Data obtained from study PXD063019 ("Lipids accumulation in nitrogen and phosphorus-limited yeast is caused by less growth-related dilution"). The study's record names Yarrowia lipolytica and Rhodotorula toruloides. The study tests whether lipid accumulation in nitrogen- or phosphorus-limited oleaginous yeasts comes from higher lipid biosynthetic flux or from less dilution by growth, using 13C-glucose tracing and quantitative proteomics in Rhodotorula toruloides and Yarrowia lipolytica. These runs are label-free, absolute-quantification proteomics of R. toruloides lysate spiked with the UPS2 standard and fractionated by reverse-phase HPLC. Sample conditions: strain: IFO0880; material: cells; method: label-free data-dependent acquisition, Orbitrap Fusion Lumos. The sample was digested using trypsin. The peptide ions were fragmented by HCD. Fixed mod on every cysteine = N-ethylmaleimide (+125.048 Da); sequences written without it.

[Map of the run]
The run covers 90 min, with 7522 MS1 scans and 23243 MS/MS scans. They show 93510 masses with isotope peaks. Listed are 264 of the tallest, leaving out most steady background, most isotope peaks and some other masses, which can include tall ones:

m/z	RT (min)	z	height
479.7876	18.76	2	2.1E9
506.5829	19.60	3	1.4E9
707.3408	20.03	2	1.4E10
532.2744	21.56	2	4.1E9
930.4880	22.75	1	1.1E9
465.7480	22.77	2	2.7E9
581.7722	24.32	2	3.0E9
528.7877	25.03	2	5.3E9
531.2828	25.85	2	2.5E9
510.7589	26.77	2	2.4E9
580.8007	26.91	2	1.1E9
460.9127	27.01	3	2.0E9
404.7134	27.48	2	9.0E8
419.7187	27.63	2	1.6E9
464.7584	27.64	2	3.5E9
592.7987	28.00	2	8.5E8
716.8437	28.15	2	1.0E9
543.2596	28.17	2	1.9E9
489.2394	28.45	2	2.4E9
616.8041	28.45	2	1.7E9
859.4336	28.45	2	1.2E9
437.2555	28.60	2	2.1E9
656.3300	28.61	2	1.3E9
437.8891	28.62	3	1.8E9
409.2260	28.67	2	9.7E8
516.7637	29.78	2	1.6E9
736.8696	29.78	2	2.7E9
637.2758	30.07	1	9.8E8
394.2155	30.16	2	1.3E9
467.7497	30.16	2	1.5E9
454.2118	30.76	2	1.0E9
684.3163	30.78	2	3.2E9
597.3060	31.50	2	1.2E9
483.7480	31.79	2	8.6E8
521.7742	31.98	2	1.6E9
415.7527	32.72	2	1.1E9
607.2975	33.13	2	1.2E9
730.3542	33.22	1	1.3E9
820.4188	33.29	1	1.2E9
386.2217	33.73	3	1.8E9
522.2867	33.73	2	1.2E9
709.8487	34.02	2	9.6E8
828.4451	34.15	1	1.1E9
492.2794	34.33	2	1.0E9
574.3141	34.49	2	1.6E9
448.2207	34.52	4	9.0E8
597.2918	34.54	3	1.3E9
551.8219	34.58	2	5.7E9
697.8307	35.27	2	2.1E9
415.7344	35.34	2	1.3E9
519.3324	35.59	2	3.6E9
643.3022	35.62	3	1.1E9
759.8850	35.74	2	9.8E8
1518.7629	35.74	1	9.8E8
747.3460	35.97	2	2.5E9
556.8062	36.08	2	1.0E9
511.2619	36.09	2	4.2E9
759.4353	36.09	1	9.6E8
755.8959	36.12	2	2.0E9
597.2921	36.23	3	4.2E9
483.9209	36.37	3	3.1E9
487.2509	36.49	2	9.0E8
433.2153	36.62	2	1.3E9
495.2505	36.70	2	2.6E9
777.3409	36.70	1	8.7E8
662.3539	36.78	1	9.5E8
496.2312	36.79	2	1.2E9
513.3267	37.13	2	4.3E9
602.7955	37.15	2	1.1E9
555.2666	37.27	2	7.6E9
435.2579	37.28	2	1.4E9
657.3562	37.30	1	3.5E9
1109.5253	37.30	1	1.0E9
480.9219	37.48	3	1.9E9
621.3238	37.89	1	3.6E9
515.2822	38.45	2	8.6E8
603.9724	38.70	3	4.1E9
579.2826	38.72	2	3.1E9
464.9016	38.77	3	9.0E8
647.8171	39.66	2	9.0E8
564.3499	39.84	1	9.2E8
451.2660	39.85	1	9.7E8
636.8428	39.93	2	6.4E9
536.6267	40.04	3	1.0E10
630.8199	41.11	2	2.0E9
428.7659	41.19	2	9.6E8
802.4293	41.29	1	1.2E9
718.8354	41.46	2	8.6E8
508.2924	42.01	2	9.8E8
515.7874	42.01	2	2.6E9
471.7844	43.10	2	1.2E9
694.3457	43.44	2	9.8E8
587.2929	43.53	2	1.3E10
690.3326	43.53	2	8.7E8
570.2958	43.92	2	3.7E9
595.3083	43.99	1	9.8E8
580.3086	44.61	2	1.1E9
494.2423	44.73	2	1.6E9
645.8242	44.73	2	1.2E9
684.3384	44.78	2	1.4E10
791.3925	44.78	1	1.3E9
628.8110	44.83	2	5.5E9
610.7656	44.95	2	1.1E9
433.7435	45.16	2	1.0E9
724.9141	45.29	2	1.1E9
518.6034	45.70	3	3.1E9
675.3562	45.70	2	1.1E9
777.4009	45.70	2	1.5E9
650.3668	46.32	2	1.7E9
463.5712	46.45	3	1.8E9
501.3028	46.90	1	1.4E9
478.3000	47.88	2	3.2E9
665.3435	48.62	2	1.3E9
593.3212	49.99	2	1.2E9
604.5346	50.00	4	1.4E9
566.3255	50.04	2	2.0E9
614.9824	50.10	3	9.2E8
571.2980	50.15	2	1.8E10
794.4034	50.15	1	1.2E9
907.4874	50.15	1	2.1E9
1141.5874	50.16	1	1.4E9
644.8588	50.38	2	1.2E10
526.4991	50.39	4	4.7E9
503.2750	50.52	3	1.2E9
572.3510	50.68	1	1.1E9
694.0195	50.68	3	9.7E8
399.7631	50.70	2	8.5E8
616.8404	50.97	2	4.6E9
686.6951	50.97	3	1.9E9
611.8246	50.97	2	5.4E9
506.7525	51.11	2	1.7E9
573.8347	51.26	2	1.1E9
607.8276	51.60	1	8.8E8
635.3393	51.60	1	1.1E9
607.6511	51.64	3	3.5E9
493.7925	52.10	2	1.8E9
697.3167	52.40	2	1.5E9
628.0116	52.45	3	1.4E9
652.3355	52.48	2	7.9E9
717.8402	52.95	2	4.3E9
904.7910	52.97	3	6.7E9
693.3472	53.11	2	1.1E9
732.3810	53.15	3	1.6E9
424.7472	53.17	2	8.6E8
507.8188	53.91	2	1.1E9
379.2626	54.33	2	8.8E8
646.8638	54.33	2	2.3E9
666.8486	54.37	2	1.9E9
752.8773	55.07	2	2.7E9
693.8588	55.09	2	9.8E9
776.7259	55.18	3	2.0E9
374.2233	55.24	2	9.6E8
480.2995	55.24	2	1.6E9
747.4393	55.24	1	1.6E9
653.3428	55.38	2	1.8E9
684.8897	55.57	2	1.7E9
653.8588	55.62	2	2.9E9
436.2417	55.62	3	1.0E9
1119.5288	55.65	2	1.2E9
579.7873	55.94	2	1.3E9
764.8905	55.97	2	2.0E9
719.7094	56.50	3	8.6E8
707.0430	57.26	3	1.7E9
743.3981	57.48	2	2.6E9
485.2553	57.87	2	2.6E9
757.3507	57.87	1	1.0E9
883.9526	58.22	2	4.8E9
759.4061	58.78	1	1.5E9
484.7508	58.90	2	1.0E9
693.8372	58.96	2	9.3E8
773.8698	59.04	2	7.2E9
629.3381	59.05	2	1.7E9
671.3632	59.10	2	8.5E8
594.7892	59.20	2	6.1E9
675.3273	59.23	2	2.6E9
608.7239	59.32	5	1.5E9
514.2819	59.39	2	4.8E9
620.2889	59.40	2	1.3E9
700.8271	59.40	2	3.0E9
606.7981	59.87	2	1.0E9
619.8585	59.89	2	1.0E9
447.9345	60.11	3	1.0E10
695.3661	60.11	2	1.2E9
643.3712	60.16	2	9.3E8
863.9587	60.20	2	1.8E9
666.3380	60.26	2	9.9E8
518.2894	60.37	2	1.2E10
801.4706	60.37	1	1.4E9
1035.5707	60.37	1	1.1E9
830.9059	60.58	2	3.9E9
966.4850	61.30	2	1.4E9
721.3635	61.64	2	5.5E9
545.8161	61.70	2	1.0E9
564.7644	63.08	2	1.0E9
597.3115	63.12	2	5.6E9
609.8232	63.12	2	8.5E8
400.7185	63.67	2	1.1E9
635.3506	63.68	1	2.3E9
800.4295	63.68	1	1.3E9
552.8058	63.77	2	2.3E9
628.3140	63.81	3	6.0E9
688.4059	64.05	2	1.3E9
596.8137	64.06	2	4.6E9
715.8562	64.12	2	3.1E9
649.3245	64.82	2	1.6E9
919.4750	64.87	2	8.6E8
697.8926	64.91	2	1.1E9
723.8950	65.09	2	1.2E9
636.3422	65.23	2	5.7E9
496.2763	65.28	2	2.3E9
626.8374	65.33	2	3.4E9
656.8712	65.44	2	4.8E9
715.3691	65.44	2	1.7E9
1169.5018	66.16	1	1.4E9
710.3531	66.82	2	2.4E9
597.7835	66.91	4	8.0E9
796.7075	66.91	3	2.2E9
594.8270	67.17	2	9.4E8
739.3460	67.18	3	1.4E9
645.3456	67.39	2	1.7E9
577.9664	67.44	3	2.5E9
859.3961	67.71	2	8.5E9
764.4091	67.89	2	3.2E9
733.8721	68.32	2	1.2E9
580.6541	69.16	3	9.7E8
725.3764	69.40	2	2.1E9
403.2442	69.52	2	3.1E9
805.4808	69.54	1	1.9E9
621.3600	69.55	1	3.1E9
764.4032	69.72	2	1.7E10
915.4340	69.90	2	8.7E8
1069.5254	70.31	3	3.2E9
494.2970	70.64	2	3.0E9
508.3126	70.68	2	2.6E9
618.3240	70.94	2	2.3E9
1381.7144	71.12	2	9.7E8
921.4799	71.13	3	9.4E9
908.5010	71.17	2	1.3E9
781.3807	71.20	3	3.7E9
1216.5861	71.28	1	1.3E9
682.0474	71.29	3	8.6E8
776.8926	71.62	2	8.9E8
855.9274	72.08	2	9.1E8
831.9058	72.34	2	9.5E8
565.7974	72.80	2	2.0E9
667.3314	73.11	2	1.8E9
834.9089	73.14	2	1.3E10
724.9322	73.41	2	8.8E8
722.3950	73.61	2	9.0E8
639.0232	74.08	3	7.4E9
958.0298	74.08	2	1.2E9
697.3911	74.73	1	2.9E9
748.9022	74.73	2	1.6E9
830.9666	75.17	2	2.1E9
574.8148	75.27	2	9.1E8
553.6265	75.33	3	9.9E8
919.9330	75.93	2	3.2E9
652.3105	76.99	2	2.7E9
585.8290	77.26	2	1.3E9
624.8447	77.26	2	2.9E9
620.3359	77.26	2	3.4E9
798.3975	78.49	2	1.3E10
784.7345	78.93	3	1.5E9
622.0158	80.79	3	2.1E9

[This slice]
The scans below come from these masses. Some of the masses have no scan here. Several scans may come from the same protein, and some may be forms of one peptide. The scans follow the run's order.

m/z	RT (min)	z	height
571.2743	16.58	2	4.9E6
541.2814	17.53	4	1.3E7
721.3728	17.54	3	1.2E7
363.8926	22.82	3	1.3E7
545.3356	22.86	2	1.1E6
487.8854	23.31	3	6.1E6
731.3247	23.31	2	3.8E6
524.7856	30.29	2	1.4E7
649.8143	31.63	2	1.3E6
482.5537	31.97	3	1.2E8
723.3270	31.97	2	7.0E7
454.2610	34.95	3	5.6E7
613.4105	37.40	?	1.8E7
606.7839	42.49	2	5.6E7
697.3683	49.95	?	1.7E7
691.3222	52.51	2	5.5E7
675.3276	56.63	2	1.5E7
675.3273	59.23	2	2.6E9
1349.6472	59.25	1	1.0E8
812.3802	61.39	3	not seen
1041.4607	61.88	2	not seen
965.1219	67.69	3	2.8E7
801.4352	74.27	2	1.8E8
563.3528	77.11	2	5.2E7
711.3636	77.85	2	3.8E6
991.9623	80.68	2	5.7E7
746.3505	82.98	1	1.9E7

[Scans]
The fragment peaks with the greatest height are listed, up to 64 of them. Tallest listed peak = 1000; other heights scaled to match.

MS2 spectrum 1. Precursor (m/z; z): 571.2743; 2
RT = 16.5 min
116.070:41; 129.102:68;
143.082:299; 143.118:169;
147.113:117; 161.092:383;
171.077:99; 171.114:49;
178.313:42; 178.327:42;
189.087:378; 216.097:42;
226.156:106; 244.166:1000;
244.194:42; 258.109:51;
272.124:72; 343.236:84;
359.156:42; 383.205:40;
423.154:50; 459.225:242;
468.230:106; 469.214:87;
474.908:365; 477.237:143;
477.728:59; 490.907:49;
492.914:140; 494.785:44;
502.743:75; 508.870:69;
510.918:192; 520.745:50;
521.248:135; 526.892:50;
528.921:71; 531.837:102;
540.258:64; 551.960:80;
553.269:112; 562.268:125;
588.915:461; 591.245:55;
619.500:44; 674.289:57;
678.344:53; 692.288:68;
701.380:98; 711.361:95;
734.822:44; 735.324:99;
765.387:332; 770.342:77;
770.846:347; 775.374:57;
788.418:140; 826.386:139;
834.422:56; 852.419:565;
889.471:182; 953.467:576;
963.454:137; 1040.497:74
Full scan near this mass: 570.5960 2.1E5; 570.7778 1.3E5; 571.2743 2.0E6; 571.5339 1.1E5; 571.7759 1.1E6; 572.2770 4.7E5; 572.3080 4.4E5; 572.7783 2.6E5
Fragment annotation: no assignments
Candidates, best first: no confident match

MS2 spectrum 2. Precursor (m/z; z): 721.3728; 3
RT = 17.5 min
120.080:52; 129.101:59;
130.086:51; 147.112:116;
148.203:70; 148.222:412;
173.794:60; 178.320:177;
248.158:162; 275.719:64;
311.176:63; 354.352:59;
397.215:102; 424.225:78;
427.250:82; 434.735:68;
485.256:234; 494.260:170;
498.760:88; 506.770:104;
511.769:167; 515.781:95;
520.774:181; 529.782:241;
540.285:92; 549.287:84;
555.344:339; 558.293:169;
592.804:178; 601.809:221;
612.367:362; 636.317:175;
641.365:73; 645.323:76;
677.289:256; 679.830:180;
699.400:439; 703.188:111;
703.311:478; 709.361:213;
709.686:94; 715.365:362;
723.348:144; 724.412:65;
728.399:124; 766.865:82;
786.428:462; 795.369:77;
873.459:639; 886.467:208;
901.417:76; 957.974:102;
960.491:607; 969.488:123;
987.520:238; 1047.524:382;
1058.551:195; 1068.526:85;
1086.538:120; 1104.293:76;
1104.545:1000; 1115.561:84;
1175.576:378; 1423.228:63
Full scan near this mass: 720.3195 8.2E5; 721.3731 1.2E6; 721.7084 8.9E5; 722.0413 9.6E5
Fragment annotation: {"129.101": "y1-H2O", "130.086": "y1-NH3", "147.112": "y1", "248.158": "y2", "434.735": "b9-H2O++", "485.256": "b10-H2O++", "494.260": "b10++", "520.774": "b11-H2O++", "529.782": "b11++", "549.287": "b12-H2O++", "555.344": "y5", "558.293": "b12++", "592.804": "b13-H2O++", "601.809": "b13++", "612.367": "y6", "636.317": "b14-H2O++", "641.365": "b6", "645.323": "b14++", "679.830": "b15-H2O++", "699.400": "y7", "715.365": "prec-H2O+++", "723.348": "b16-H2O++", "728.399": "b7", "766.865": "b17-H2O++", "786.428": "y8", "795.369": "b18-H2O++", "873.459": "y9", "886.467": "b9", "901.417": "b20++", "957.974": "b21++", "960.491": "y10", "987.520": "b10", "1047.524": "y11", "1058.551": "b11", "1086.538": "y12-H2O", "1104.545": "y12", "1115.561": "b12", "1175.576": "y13"}
Candidates, best first:
- RKPTSASTGTAGSSSSSGPPITK [0.99]
From: Enzyme activator (FGENESH: predicted gene_10.77, A0A0K3CIA8)

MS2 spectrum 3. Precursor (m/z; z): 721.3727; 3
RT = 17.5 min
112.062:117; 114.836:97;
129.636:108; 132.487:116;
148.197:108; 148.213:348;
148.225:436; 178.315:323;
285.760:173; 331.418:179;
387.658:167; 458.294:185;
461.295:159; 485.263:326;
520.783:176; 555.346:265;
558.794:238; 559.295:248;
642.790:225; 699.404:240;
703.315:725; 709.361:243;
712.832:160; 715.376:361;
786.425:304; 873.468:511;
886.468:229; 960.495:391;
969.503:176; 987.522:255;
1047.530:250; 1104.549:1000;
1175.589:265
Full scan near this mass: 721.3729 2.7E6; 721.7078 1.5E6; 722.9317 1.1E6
Same precursor as scan 2 and at about the same time. The peaks in common include that scan's y5, y7, y8, y9, y10, y11, y12 and y13.
Fragment annotation: {"458.294": "y4", "485.263": "b10-H2O++", "520.783": "b11-H2O++", "555.346": "y5", "699.404": "y7", "715.376": "prec-H2O+++", "786.425": "y8", "873.468": "y9", "886.468": "b9", "960.495": "y10", "969.503": "b10-H2O", "987.522": "b10", "1047.530": "y11", "1104.549": "y12", "1175.589": "y13"}
Candidates, best first:
- RKPTSASTGTAGSSSSSGPPITK [0.90]
From: Enzyme activator (FGENESH: predicted gene_10.77, A0A0K3CIA8)

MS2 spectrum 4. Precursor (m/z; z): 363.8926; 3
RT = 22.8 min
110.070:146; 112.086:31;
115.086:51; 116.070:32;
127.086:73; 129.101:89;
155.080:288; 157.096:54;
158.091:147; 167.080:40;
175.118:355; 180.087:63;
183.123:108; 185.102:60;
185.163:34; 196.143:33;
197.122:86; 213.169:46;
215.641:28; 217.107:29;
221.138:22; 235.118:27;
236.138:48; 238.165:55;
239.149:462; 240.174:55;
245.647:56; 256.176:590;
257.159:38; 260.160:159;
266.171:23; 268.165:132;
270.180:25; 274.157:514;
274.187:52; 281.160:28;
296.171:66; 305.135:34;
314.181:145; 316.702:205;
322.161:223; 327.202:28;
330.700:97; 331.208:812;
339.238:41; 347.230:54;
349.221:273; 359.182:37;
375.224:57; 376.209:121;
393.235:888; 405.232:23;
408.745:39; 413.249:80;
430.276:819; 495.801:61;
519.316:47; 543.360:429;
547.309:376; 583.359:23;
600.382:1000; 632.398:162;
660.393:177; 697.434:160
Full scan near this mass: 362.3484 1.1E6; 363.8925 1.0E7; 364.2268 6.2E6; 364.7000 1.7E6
Fragment annotation: {"110.070": "imm H", "112.086": "imm R-NH3", "127.086": "PG-CO internal", "129.101": "VG-CO internal", "155.080": "PG internal", "157.096": "VG internal", "158.091": "y1-NH3", "175.118": "y1", "197.122": "b3++", "215.641": "y4++", "235.118": "HP internal", "238.165": "b2-H2O", "239.149": "b2-NH3", "245.647": "b4++", "256.176": "b2", "257.159": "y2-NH3", "268.165": "PGL internal", "270.180": "GLV internal", "274.157": "b5++", "274.187": "y2", "314.181": "y3-NH3", "327.202": "GLVG internal", "330.700": "b6++", "331.208": "y3", "349.221": "y7++", "375.224": "b3-H2O", "376.209": "b3-NH3", "393.235": "b3", "408.745": "b8++", "413.249": "y4-NH3", "430.276": "y4", "495.801": "y9++", "519.316": "a5", "543.360": "y5", "547.309": "b5", "583.359": "y6-NH3", "600.382": "y6", "632.398": "a6", "660.393": "b6", "697.434": "y7"}
Candidates, best first:
- VRHPGLVGVR [0.99]
From: PAN2-PAN3 deadenylation complex subunit PAN3 (PAN3, A0A061BGX9)

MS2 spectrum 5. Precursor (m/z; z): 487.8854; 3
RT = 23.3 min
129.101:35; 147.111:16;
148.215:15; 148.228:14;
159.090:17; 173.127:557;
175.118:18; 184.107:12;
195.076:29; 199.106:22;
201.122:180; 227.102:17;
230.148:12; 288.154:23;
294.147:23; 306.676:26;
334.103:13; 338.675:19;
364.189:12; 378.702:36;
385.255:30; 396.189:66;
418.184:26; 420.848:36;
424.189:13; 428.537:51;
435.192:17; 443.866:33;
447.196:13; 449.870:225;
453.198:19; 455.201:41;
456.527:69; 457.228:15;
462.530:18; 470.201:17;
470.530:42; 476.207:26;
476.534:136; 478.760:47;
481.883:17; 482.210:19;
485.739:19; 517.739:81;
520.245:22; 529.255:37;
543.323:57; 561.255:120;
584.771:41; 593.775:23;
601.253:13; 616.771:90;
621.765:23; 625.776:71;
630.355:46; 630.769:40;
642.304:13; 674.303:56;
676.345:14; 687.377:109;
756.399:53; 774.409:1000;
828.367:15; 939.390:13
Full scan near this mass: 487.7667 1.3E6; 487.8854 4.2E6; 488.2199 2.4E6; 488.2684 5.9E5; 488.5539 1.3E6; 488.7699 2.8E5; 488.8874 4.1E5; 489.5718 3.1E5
Fragment annotation: {"129.101": "y1-H2O", "147.111": "y1", "159.090": "imm W", "184.107": "a2", "195.076": "b2-NH3", "230.148": "y2-CH4SO", "294.147": "y2", "306.676": "y5-CH4SO++", "338.675": "y5++", "364.189": "y6-CH4SO++", "396.189": "y6++", "449.870": "y11+++", "481.883": "prec-H2O+++", "482.210": "prec-NH3+++", "485.739": "y8-CH4SO++", "517.739": "y8++", "520.245": "y4", "529.255": "y9-CH4SO++", "561.255": "y9++", "593.775": "y10-CH4SO++", "616.771": "y10-H2O++", "625.776": "y10++", "642.304": "y11-CH4SO++", "674.303": "y11++", "676.345": "y5"}
Candidates, best first:
- NPESGWDRPEM[+15.9949]K [0.99]
From: Squalene synthase (FGENESH: predicted gene_9.285, A0A0K3CJE1)

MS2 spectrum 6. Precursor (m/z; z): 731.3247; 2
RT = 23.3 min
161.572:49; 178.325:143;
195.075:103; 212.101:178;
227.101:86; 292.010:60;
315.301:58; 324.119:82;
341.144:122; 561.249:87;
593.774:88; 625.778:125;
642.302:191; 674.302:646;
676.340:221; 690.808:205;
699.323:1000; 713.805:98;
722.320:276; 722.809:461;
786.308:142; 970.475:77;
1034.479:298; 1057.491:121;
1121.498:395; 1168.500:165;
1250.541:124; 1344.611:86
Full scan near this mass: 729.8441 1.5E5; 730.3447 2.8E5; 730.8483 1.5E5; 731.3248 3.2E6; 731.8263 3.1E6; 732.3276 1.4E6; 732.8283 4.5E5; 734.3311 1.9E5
Same neutral mass as scan 5, at another charge and at about the same time. The peaks in common include that scan's y5, y9++, y10++ and y11++.
Fragment annotation: {"195.075": "b2-NH3", "212.101": "b2", "227.101": "PE internal", "324.119": "b3-NH3", "341.144": "b3", "561.249": "y9++", "593.774": "y10-CH4SO++", "625.778": "y10++", "642.302": "y11-CH4SO++", "674.302": "y11++", "676.340": "y5", "699.323": "prec-CH4SO++", "722.320": "prec-H2O++", "722.809": "prec-NH3++", "786.308": "b7", "970.475": "y8-CH4SO", "1034.479": "y8", "1121.498": "y9", "1168.500": "b10", "1250.541": "y10"}
Candidates, best first:
- NPESGWDRPEM[+15.9949]K [0.99]
From: Squalene synthase (FGENESH: predicted gene_9.285, A0A0K3CJE1)

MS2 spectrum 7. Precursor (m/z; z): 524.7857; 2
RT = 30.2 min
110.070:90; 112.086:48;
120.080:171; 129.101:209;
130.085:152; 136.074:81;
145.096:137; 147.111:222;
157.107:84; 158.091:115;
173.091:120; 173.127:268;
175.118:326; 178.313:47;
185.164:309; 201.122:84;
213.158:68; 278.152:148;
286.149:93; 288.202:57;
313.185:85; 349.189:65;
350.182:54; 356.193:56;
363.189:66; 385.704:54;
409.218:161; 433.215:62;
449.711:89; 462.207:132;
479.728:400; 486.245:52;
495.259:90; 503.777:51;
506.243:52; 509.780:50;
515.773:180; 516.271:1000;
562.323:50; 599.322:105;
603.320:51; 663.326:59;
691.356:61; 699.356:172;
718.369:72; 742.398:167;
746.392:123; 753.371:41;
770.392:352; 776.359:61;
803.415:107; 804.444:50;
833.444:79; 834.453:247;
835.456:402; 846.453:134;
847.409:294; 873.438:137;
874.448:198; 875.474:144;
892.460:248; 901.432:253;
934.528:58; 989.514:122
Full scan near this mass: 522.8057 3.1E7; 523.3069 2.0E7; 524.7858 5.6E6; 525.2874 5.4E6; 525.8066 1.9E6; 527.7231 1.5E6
Fragment annotation: {"112.086": "imm R-NH3", "120.080": "imm F", "157.107": "y1-H2O", "158.091": "y1-NH3", "175.118": "y1", "286.149": "y3-NH3", "409.218": "y8-H2O++", "433.215": "y4-NH3", "486.245": "b5", "515.773": "prec-H2O++", "516.271": "prec-NH3++", "599.322": "b6", "746.392": "b7", "803.415": "b8", "835.456": "y8", "846.453": "a9", "874.448": "b9", "892.460": "y9"}
Candidates, best first:
- RGANSLFGAR [0.99]
From: Uncharacterized protein (FGENESH: predicted gene_2.486, A0A0K3CE51)
Another precursor seems to contribute: LRDWQAMK, charge 2, m/z 524.27; its peaks: y1 147.111, y2 278.152, y3 349.189, y5 663.326, b5 699.356, b6 770.392, b7 901.432

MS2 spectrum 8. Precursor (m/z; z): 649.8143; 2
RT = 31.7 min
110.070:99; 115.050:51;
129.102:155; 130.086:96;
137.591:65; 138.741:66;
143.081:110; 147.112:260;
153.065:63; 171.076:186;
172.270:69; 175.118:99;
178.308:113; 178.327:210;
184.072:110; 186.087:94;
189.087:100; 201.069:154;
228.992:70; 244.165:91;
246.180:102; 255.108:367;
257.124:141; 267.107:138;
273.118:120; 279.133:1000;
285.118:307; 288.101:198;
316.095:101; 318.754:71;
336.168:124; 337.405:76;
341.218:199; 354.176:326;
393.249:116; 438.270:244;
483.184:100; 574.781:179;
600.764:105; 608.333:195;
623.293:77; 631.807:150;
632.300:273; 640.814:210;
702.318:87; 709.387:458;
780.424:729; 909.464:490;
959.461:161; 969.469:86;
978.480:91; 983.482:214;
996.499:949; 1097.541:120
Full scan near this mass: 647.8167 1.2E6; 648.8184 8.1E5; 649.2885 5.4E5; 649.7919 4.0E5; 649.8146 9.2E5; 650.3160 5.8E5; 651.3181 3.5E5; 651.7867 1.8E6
Fragment annotation: {"115.050": "b2", "129.102": "y1-H2O", "130.086": "y1-NH3", "147.112": "y1", "171.076": "ST-H2O internal", "184.072": "b3-H2O", "189.087": "ST internal", "246.180": "y2", "285.118": "b4-H2O", "393.249": "y3", "608.333": "y5", "640.814": "prec-H2O++", "709.387": "y6", "780.424": "y7", "909.464": "y8", "978.480": "y9-H2O", "996.499": "y9", "1097.541": "y10"}
Candidates, best first:
- GGSTSEATTNFVK [0.99]
From: RHTO0S01e17216g1_1 (RHTO0S_01e17216g, A0A061AF75)

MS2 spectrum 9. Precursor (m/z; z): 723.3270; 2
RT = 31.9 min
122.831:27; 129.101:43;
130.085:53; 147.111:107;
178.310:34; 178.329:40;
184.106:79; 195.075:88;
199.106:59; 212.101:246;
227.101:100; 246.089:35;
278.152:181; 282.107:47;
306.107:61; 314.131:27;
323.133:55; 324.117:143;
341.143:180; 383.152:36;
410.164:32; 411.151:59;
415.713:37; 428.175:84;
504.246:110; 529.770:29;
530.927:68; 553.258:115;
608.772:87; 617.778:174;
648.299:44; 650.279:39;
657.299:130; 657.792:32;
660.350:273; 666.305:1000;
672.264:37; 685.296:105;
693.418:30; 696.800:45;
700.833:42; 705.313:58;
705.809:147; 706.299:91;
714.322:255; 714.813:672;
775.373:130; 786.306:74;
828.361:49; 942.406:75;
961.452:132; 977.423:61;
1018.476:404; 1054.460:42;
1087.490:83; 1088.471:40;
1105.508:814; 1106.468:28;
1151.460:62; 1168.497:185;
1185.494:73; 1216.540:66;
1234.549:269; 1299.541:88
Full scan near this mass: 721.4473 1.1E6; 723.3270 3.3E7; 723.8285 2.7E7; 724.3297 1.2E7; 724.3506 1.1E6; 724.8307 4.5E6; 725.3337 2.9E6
Relative to scan 5, this peptide measures about 15.99 Da lighter. Shared peaks include scan 5's y1. Shifted by that mass, divided by the ion's charge: that scan's y2 to 278.152, y4 to 504.246, y5 to 660.350, y9++ to 553.258, y10++ to 617.778.
Fragment annotation: {"129.101": "y1-H2O", "130.085": "y1-NH3", "147.111": "y1", "184.106": "a2", "195.075": "b2-NH3", "199.106": "PE-CO internal", "212.101": "b2", "227.101": "PE internal", "278.152": "y2", "314.131": "PES internal", "323.133": "b3-H2O", "324.117": "b3-NH3", "341.143": "b3", "410.164": "b4-H2O", "411.151": "b4-NH3", "428.175": "b4", "504.246": "y4", "553.258": "y9++", "608.772": "y10-H2O++", "617.778": "y10++", "650.279": "b11++", "657.299": "y11-H2O++", "657.792": "y11-NH3++", "660.350": "y5", "666.305": "y11++", "672.264": "PESGWD internal", "714.322": "prec-H2O++", "714.813": "prec-NH3++", "775.373": "y6", "786.306": "b7", "942.406": "b8", "961.452": "y7", "1018.476": "y8", "1087.490": "y9-H2O", "1088.471": "y9-NH3", "1105.508": "y9", "1151.460": "b10-NH3", "1168.497": "b10", "1216.540": "y10-H2O", "1234.549": "y10", "1299.541": "b11"}
Candidates, best first:
- NPESGWDRPEMK [0.99]
From: Squalene synthase (FGENESH: predicted gene_9.285, A0A0K3CJE1)

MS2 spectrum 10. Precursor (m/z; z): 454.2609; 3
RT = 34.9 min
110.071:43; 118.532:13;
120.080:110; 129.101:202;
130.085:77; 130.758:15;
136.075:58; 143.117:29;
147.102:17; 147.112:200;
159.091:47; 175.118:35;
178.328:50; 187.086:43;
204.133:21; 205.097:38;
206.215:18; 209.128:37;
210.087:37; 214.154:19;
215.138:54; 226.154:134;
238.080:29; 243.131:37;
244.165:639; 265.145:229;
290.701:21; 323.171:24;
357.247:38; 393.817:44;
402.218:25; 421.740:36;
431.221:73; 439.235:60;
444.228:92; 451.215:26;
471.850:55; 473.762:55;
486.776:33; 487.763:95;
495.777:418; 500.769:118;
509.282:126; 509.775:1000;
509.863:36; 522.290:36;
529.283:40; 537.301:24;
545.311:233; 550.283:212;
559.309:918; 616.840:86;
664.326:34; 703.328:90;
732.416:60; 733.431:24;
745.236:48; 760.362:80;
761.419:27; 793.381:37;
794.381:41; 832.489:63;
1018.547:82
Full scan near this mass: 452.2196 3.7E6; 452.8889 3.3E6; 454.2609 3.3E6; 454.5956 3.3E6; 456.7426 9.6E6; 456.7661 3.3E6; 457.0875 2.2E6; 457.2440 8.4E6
Fragment annotation: {"120.080": "imm F", "129.101": "y1-H2O", "130.085": "y1-NH3", "147.112": "y1", "215.138": "TI internal", "226.154": "y2-H2O", "244.165": "y2", "265.145": "b4++", "444.228": "b8-H2O++", "500.769": "b9-H2O++", "509.775": "b9++", "529.283": "b4", "559.309": "b10++", "832.489": "y8", "1018.547": "b9"}
Candidates, best first:
- RRTDFAGTIVPK [0.90]
From: RHTO0S01e17216g1_1 (RHTO0S_01e17216g, A0A061AF75)

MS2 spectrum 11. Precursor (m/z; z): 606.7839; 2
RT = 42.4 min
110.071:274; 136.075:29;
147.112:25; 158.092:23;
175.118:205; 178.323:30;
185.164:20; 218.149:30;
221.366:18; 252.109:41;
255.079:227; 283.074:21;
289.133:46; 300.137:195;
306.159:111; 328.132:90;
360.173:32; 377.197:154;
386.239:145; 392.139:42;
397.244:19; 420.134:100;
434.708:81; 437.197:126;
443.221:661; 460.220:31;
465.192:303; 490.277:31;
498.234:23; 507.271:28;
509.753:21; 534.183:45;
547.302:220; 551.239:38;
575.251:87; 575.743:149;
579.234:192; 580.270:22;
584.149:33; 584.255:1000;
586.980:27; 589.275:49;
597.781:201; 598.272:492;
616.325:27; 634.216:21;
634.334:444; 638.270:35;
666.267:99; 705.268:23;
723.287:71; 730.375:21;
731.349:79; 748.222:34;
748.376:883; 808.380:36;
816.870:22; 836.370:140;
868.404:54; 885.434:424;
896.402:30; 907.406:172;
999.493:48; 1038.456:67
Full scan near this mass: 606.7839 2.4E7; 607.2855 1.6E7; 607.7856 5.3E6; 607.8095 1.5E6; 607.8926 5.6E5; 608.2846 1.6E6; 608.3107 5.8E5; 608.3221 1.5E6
Fragment annotation: {"110.071": "imm H", "158.092": "y1-NH3", "175.118": "y1", "252.109": "HN internal", "289.133": "y2-NH3", "300.137": "a2", "306.159": "y2", "328.132": "b2", "360.173": "y3-NH3", "377.197": "y3", "434.708": "y8-NH3++", "437.197": "a3", "443.221": "y8++", "465.192": "b3", "490.277": "y4", "547.302": "y5", "551.239": "a4", "579.234": "b4", "597.781": "prec-H2O++", "598.272": "prec-NH3++", "616.325": "y6-H2O", "634.334": "y6", "638.270": "a5", "666.267": "b5", "723.287": "b6", "731.349": "y7-NH3", "748.376": "y7", "808.380": "a7", "836.370": "b7", "868.404": "y8-NH3", "885.434": "y8", "907.406": "b8", "1038.456": "b9"}
Candidates, best first:
- CVHNSGLAMR [0.99]
From: PAN2-PAN3 deadenylation complex subunit PAN3 (PAN3, A0A061BGX9)

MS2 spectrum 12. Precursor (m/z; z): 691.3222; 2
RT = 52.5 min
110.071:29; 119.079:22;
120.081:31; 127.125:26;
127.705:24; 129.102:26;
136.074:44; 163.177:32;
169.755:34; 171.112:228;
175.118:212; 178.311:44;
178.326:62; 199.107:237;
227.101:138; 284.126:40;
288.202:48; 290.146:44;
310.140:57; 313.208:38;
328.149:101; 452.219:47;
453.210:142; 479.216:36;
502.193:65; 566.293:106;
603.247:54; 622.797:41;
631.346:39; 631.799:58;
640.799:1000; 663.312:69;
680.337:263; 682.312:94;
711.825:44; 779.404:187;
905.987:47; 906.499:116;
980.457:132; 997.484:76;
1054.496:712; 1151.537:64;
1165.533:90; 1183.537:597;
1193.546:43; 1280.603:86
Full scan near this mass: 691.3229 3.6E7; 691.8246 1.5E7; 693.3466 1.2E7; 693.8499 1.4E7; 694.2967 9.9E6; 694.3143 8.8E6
Fragment annotation: {"136.074": "imm Y", "171.112": "a2", "175.118": "y1", "199.107": "b2", "227.101": "PE internal", "284.126": "PEG internal", "290.146": "y2", "310.140": "b3-H2O", "328.149": "b3", "453.210": "y3", "502.193": "PEGW[+31.9898] internal", "566.293": "y4", "603.247": "b5", "631.799": "y10-H2O++", "640.799": "y10++", "663.312": "y5-NH3", "680.337": "y5", "682.312": "prec-H2O++", "779.404": "y6", "980.457": "y7-NH3", "997.484": "y7", "1054.496": "y8", "1165.533": "y9-H2O", "1183.537": "y9", "1280.603": "y10"}
Candidates, best first:
- TPEGW[+31.9898]VNLYDR [0.90]
From: RHTO0S01e17216g1_1 (RHTO0S_01e17216g, A0A061AF75)

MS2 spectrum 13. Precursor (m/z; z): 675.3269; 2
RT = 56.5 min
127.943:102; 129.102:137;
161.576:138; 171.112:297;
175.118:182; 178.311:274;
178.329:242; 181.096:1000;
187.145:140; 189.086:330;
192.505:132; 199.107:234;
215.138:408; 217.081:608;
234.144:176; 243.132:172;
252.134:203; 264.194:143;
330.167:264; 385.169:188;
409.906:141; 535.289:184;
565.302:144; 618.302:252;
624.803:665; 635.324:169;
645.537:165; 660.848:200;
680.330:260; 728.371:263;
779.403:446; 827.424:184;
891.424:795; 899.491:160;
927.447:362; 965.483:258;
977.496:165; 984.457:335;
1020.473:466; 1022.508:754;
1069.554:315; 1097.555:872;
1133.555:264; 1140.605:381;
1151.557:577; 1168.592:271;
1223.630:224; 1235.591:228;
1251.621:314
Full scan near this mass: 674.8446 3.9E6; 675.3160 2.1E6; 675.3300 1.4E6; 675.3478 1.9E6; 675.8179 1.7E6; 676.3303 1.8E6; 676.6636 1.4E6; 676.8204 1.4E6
Against scan 12, this peptide measures about 31.99 Da lighter. Shared peaks include that scan's b2, y1, y5 and y6. Shifted by that mass, divided by the ion's charge: that scan's y7 to 965.483, y8 to 1022.508, y9 to 1151.557, y10++ to 624.803.
Fragment annotation: {"171.112": "a2", "175.118": "y1", "181.096": "b2-H2O", "199.107": "b2", "385.169": "b4", "624.803": "y10++", "680.330": "y5", "779.403": "y6", "965.483": "y7", "1022.508": "y8", "1133.555": "y9-H2O", "1151.557": "y9"}
Candidates, best first:
- TPEGWVNLYDR [0.99]
From: RHTO0S01e17216g1_1 (RHTO0S_01e17216g, A0A061AF75)

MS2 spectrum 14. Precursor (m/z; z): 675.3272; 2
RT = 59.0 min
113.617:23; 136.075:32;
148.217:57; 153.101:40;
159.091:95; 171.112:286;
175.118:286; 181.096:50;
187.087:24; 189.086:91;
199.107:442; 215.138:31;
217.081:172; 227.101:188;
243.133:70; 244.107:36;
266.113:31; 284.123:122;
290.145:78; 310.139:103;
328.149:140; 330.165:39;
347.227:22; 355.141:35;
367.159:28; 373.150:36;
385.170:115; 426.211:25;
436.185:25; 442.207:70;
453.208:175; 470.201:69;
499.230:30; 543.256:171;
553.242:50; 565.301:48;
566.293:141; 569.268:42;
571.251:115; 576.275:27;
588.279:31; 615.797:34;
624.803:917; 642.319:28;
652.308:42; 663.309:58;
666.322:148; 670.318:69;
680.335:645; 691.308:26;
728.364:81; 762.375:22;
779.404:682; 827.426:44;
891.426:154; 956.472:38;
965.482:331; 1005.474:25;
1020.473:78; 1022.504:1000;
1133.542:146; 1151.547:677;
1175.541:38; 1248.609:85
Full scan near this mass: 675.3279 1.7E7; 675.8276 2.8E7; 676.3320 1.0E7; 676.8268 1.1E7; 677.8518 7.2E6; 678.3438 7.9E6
Same precursor as scan 13, but 3 min later. Recurring here: scan 13's b4, y1, y5, y6, y7, y8, y9 and y10++.
Fragment annotation: {"136.075": "imm Y", "159.091": "imm W", "171.112": "a2", "175.118": "y1", "181.096": "b2-H2O", "199.107": "b2", "227.101": "PE internal", "244.107": "GW internal", "266.113": "PEG-H2O internal", "284.123": "PEG internal", "290.145": "y2", "310.139": "b3-H2O", "328.149": "b3", "355.141": "EGW-H2O internal", "367.159": "b4-H2O", "373.150": "EGW internal", "385.170": "b4", "436.185": "y3-NH3", "453.208": "y3", "470.201": "PEGW internal", "543.256": "a5", "553.242": "b5-H2O", "566.293": "y4", "569.268": "PEGWV internal", "571.251": "b5", "576.275": "y9++", "615.797": "y10-H2O++", "624.803": "y10++", "642.319": "a6", "652.308": "b6-H2O", "663.309": "y5-NH3", "666.322": "prec-H2O++", "670.318": "b6", "680.335": "y5", "762.375": "y6-NH3", "779.404": "y6", "965.482": "y7", "1005.474": "y8-NH3", "1022.504": "y8", "1133.542": "y9-H2O", "1151.547": "y9", "1175.541": "b10", "1248.609": "y10"}
Candidates, best first:
- TPEGWVNLYDR [0.99]
From: RHTO0S01e17216g1_1 (RHTO0S_01e17216g, A0A061AF75)

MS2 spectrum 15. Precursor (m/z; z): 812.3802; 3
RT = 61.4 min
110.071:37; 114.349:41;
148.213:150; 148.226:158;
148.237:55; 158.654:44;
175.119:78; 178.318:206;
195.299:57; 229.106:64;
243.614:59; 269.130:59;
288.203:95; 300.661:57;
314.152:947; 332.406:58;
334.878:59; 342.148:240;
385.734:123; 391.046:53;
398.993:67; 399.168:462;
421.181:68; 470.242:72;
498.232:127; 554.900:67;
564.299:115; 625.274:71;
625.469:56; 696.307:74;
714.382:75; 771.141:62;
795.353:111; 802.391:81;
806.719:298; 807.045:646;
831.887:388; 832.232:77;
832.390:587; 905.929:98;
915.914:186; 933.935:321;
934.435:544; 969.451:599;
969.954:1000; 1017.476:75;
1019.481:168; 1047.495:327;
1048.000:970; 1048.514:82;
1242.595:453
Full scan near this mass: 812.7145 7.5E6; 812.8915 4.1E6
Fragment annotation: {"110.071": "imm H", "175.119": "y1", "288.203": "y2", "314.152": "a2", "342.148": "b2", "399.168": "b3", "421.181": "PEGH internal", "470.242": "a4", "498.232": "b4", "714.382": "y6", "831.887": "y15++", "832.390": "y15++ 13C", "933.935": "y17++", "934.435": "y17++ 13C", "969.451": "y18++", "969.954": "y18++ 13C", "1017.476": "y9", "1047.495": "y20++", "1242.595": "y11"}
Candidates, best first:
- CIGVAGFPEGHPQSESPEAEIR [0.90]
From: RHTO0S01e17216g1_1 (RHTO0S_01e17216g, A0A061AF75)

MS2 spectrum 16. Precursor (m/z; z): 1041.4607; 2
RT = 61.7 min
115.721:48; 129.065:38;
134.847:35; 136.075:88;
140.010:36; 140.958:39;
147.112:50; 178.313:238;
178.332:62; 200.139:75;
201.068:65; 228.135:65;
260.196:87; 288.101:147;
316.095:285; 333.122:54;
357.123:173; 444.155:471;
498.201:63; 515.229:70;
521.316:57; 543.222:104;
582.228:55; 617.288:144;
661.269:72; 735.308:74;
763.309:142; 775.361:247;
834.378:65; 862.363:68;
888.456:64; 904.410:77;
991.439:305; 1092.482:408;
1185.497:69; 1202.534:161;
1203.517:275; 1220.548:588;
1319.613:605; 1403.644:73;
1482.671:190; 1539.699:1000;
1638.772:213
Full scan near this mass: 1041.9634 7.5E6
Fragment annotation: {"136.075": "imm Y", "147.112": "y1", "200.139": "QV-CO internal", "228.135": "QV internal", "260.196": "y2", "288.101": "a2", "316.095": "b2", "357.123": "CQ internal", "444.155": "b3", "515.229": "a4", "543.222": "b4", "582.228": "b5-H2O", "617.288": "y4", "735.308": "a6", "763.309": "b6", "775.361": "y6", "834.378": "a7", "862.363": "b7", "904.410": "y7", "991.439": "y8", "1092.482": "y9", "1202.534": "y10-H2O", "1203.517": "y10-NH3", "1220.548": "y10", "1319.613": "y11", "1482.671": "y12", "1539.699": "y13", "1638.772": "y14"}
Candidates, best first:
- SCQVGYVQTSEGTCELK [0.99]
From: RHTO0S07e00518g1_1 (RHTO0S_07e00518g, A0A061AZA3)

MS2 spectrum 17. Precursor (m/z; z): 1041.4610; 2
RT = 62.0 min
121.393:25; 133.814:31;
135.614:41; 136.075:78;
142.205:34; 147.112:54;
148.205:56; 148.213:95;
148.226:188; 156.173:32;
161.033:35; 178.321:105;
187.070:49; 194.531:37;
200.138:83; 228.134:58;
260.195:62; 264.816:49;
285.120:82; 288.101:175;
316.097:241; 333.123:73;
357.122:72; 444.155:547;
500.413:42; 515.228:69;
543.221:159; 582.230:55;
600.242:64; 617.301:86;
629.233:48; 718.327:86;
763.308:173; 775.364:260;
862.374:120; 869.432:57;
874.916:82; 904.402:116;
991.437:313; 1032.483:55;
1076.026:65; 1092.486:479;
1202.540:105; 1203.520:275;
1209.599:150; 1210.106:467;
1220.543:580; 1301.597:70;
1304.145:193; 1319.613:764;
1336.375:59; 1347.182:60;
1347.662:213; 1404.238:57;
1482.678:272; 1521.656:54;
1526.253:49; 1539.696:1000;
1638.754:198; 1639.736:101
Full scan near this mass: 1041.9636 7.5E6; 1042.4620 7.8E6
The same precursor as scan 16 and at about the same time. Recurring here: that scan's y7, y8, y9, y10, y11, y12, y13 and y14.
Fragment annotation: {"136.075": "imm Y", "147.112": "y1", "187.070": "EG internal", "200.138": "QV-CO internal", "228.134": "QV internal", "260.195": "y2", "288.101": "a2", "316.097": "b2", "357.122": "CQ internal", "444.155": "b3", "515.228": "a4", "543.221": "b4", "582.230": "b5-H2O", "600.242": "b5", "617.301": "y4", "763.308": "b6", "775.364": "y6", "862.374": "b7", "874.916": "y15-H2O++", "904.402": "y7", "991.437": "y8", "1092.486": "y9", "1202.540": "y10-H2O", "1203.520": "y10-NH3", "1220.543": "y10", "1301.597": "y11-H2O", "1319.613": "y11", "1482.678": "y12", "1539.696": "y13", "1638.754": "y14"}
Candidates, best first:
- SCQVGYVQTSEGTCELK [0.99]
From: RHTO0S07e00518g1_1 (RHTO0S_07e00518g, A0A061AZA3)

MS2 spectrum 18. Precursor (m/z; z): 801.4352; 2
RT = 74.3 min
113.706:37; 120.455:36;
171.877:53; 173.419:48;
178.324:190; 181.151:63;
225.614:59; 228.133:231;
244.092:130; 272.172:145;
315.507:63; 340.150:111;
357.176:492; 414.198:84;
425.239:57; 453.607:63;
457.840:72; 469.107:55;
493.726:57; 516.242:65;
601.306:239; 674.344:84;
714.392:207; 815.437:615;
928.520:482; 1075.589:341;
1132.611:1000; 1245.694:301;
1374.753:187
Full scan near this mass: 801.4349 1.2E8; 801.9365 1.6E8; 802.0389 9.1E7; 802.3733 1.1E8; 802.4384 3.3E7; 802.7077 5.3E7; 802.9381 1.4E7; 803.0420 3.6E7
Fragment annotation: {"228.133": "b2", "244.092": "NE internal", "272.172": "y2", "340.150": "b3-NH3", "357.176": "b3", "414.198": "NELG internal", "601.306": "y5", "674.344": "b6", "714.392": "y6", "815.437": "y7", "928.520": "y8", "1075.589": "y9", "1132.611": "y10", "1245.694": "y11", "1374.753": "y12"}
Candidates, best first:
- INELGFLTINSQPR [0.99]
From: RHTO0S01e17216g1_1 (RHTO0S_01e17216g, A0A061AF75)

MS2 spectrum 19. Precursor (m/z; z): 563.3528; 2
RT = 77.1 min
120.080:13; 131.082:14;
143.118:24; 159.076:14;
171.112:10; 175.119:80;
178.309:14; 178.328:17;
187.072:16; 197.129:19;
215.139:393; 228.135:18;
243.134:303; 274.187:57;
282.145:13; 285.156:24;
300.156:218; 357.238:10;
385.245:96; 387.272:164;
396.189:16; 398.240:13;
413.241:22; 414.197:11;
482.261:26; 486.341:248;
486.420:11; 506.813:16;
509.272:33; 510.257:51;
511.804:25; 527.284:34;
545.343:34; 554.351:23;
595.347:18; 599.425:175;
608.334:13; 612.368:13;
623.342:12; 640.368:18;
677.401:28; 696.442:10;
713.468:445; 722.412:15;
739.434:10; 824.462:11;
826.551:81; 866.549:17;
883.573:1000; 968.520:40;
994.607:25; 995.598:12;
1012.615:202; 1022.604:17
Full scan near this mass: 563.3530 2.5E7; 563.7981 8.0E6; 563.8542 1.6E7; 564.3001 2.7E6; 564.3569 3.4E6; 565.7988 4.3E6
Fragment annotation: {"143.118": "GL-CO internal", "159.076": "EG-CO internal", "171.112": "GL internal", "175.119": "y1", "187.072": "EG internal", "215.139": "a2", "228.135": "LN internal", "243.134": "b2", "274.187": "y2", "282.145": "b3-H2O", "285.156": "GLN internal", "300.156": "b3", "357.238": "y6++", "385.245": "a4", "387.272": "y3", "398.240": "GLNL internal", "413.241": "b4", "414.197": "EGLN internal", "486.341": "y4", "506.813": "y9++", "509.272": "b5-H2O", "510.257": "b5-NH3", "527.284": "b5", "554.351": "prec-H2O++", "599.425": "y5", "612.368": "a6", "623.342": "b6-NH3", "640.368": "b6", "696.442": "y6-NH3", "713.468": "y6", "722.412": "b7-NH3", "739.434": "b7", "826.551": "y7", "866.549": "y8-NH3", "883.573": "y8", "994.607": "y9-H2O", "995.598": "y9-NH3", "1012.615": "y9"}
Candidates, best first:
- LEGLNLVLVR [0.99]
From: Uncharacterized protein (AAT19DRAFT_11599, A0A2S9ZW11)

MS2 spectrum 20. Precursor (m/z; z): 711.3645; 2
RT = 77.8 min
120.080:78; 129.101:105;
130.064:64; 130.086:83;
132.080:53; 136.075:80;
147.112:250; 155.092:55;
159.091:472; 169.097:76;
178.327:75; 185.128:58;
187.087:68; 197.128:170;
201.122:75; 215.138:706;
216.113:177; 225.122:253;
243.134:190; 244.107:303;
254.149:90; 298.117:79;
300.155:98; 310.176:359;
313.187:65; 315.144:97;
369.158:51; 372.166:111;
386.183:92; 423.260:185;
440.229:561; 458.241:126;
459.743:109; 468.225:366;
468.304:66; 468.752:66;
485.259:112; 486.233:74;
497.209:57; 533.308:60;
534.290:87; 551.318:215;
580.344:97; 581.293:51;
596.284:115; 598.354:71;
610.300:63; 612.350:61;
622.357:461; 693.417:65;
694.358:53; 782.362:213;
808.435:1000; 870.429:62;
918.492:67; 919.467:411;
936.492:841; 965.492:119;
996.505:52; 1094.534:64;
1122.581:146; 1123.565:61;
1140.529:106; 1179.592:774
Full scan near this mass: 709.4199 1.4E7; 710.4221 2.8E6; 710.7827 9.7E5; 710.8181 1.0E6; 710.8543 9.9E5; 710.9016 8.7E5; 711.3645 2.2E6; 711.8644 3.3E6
Fragment annotation: {"129.101": "y1-H2O", "130.086": "y1-NH3", "136.075": "imm Y", "147.112": "y1", "159.091": "imm W", "215.138": "a2", "216.113": "GW-CO internal", "225.122": "b2-H2O", "243.134": "b2", "244.107": "GW internal", "300.155": "b3", "310.176": "y2", "313.187": "AQL internal", "315.144": "WQ internal", "372.166": "GWQ internal", "386.183": "QWA internal", "423.260": "y3", "458.241": "a4", "468.225": "b4-H2O", "468.752": "y7++", "486.233": "b4", "533.308": "y4-H2O", "534.290": "y4-NH3", "551.318": "y4", "596.284": "b5-H2O", "622.357": "y5", "782.362": "b6-H2O", "808.435": "y6", "919.467": "y7-NH3", "936.492": "y7", "1094.534": "b9-H2O", "1122.581": "y8", "1179.592": "y9"}
Candidates, best first:
- ELGWQWAQLYK [0.99]
From: RHTO0S01e17216g1_1 (RHTO0S_01e17216g, A0A061AF75)

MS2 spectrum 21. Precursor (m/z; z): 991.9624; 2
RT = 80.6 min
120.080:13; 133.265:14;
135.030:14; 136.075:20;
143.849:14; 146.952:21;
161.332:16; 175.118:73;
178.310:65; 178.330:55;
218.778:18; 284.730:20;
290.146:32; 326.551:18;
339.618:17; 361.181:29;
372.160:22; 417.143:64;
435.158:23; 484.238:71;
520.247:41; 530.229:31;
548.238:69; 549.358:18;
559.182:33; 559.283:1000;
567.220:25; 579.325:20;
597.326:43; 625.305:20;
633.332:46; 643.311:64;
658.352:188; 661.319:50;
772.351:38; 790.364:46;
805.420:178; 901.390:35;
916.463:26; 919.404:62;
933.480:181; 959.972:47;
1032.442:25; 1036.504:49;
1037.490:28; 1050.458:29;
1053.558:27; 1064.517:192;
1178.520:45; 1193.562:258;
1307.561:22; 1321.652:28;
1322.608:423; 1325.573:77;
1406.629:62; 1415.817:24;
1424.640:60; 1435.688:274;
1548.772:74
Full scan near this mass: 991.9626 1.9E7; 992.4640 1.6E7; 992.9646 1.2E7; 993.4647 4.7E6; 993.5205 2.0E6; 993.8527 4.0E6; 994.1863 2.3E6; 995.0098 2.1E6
Fragment annotation: {"120.080": "imm F", "175.118": "y1", "290.146": "y2", "361.181": "y3", "417.143": "b4-H2O", "435.158": "b4", "484.238": "b5-CH4SO", "520.247": "a5", "530.229": "b5-H2O", "548.238": "b5", "559.283": "y5", "597.326": "b6-CH4SO", "633.332": "a6", "643.311": "b6-H2O", "658.352": "y6", "661.319": "b6", "772.351": "b7-H2O", "790.364": "b7", "805.420": "y7", "901.390": "b8-H2O", "916.463": "y8-NH3", "919.404": "b8", "933.480": "y8", "1032.442": "b9-H2O", "1050.458": "b9", "1064.517": "y9", "1178.520": "b10", "1193.562": "y10", "1307.561": "b11-H2O", "1322.608": "y11", "1325.573": "b11", "1406.629": "b12-H2O", "1424.640": "b12", "1435.688": "y12", "1548.772": "y13"}
Candidates, best first:
- GTEM[+15.9949]LLEEMQFVPTADR [0.99]
From: RHTO0S01e17216g1_1 (RHTO0S_01e17216g, A0A061AF75)

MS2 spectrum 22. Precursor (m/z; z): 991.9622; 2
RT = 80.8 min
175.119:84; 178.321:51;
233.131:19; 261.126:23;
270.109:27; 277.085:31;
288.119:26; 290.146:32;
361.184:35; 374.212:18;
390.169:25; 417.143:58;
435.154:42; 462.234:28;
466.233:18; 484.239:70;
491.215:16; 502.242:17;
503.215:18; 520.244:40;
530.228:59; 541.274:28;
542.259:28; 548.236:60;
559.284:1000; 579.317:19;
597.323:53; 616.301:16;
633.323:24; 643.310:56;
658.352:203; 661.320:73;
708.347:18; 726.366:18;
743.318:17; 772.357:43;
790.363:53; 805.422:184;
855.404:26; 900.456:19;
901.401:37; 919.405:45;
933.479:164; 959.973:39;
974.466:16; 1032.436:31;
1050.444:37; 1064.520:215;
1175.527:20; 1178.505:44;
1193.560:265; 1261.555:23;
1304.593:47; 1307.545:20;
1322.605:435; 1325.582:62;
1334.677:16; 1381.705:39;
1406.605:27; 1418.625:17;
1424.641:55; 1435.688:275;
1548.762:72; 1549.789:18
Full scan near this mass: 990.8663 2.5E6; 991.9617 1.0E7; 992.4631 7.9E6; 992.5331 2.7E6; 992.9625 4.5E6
Same precursor as scan 21 and at about the same time. Shared peaks include that scan's y6, y7, y8, y9, y10, y11, y12 and y13.
Fragment annotation: {"175.119": "y1", "233.131": "M[+15.9949]L-CO internal", "261.126": "M[+15.9949]L internal", "270.109": "b3-H2O", "277.085": "EM[+15.9949] internal", "288.119": "b3", "290.146": "y2", "361.184": "y3", "374.212": "M[+15.9949]LL internal", "390.169": "EM[+15.9949]L internal", "417.143": "b4-H2O", "435.154": "b4", "462.234": "y4", "484.239": "b5-CH4SO", "491.215": "TEM[+15.9949]L internal", "503.215": "LEEM internal", "520.244": "a5", "530.228": "b5-H2O", "541.274": "y5-H2O", "542.259": "y5-NH3", "548.236": "b5", "559.284": "y5", "597.323": "b6-CH4SO", "633.323": "a6", "643.310": "b6-H2O", "658.352": "y6", "661.320": "b6", "726.366": "b7-CH4SO", "772.357": "b7-H2O", "790.363": "b7", "805.422": "y7", "855.404": "b8-CH4SO", "901.401": "b8-H2O", "919.405": "b8", "933.479": "y8", "1032.436": "b9-H2O", "1050.444": "b9", "1064.520": "y9", "1178.505": "b10", "1193.560": "y10", "1304.593": "y11-H2O", "1322.605": "y11", "1325.582": "b11", "1424.641": "b12", "1435.688": "y12", "1548.762": "y13"}
Candidates, best first:
- GTEM[+15.9949]LLEEMQFVPTADR [0.99]
From: RHTO0S01e17216g1_1 (RHTO0S_01e17216g, A0A061AF75)

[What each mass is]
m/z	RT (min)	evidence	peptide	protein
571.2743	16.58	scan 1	unknown	-
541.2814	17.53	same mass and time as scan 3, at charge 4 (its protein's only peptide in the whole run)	RKPTSASTGTAGSSSSSGPPITK	Enzyme activator (A0A0K3CIA8) (rests on one peptide)
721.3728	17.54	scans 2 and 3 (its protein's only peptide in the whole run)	RKPTSASTGTAGSSSSSGPPITK	Enzyme activator (A0A0K3CIA8) (rests on one peptide)
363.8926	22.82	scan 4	VRHPGLVGVR	PAN3
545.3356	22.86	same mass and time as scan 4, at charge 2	VRHPGLVGVR	PAN3
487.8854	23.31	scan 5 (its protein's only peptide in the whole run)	NPESGWDRPEM[+15.9949]K	Squalene synthase (A0A0K3CJE1) (rests on one peptide)
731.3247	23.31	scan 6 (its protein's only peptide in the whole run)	NPESGWDRPEM[+15.9949]K	Squalene synthase (A0A0K3CJE1) (rests on one peptide)
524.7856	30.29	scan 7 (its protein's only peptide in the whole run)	RGANSLFGAR	Uncharacterized protein (A0A0K3CE51) (rests on one peptide)
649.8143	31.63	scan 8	GGSTSEATTNFVK	RHTO0S01e17216g1_1 (A0A061AF75)
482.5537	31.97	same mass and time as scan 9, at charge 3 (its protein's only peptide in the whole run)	NPESGWDRPEMK	Squalene synthase (A0A0K3CJE1) (rests on one peptide)
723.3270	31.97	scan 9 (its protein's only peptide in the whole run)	NPESGWDRPEMK	Squalene synthase (A0A0K3CJE1) (rests on one peptide)
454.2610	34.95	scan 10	RRTDFAGTIVPK	RHTO0S01e17216g1_1 (A0A061AF75)
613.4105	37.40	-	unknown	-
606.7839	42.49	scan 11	CVHNSGLAMR	PAN3
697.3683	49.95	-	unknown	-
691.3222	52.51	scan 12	TPEGW[+31.9898]VNLYDR	RHTO0S01e17216g1_1 (A0A061AF75)
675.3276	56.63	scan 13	TPEGWVNLYDR	RHTO0S01e17216g1_1 (A0A061AF75)
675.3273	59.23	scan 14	TPEGWVNLYDR	RHTO0S01e17216g1_1 (A0A061AF75)
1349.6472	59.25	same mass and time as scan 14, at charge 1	TPEGWVNLYDR	RHTO0S01e17216g1_1 (A0A061AF75)
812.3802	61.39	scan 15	CIGVAGFPEGHPQSESPEAEIR	RHTO0S01e17216g1_1 (A0A061AF75)
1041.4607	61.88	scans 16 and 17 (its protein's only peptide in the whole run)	SCQVGYVQTSEGTCELK	RHTO0S07e00518g1_1 (A0A061AZA3) (rests on one peptide)
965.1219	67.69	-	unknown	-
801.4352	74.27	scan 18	INELGFLTINSQPR	RHTO0S01e17216g1_1 (A0A061AF75)
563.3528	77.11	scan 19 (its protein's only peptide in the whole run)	LEGLNLVLVR	Uncharacterized protein (A0A2S9ZW11) (rests on one peptide)
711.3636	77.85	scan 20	ELGWQWAQLYK	RHTO0S01e17216g1_1 (A0A061AF75)
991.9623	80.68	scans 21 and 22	GTEM[+15.9949]LLEEMQFVPTADR	RHTO0S01e17216g1_1 (A0A061AF75)
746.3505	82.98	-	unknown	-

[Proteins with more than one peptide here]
- Scans 4 and 11: 2 peptides of PAN2-PAN3 deadenylation complex subunit PAN3 (PAN3, A0A061BGX9). These scans cover residues 378-387 and 501-510 of its 746 residues.
- Scans 8, 10, 12, 13, 14, 15, 18, 20, 21 and 22: 7 peptides of RHTO0S01e17216g1_1 (RHTO0S_01e17216g, A0A061AF75). These scans cover residues 28-38, 57-69, 148-169, 224-235, 286-302, 422-435 and 535-545 of its 599 residues.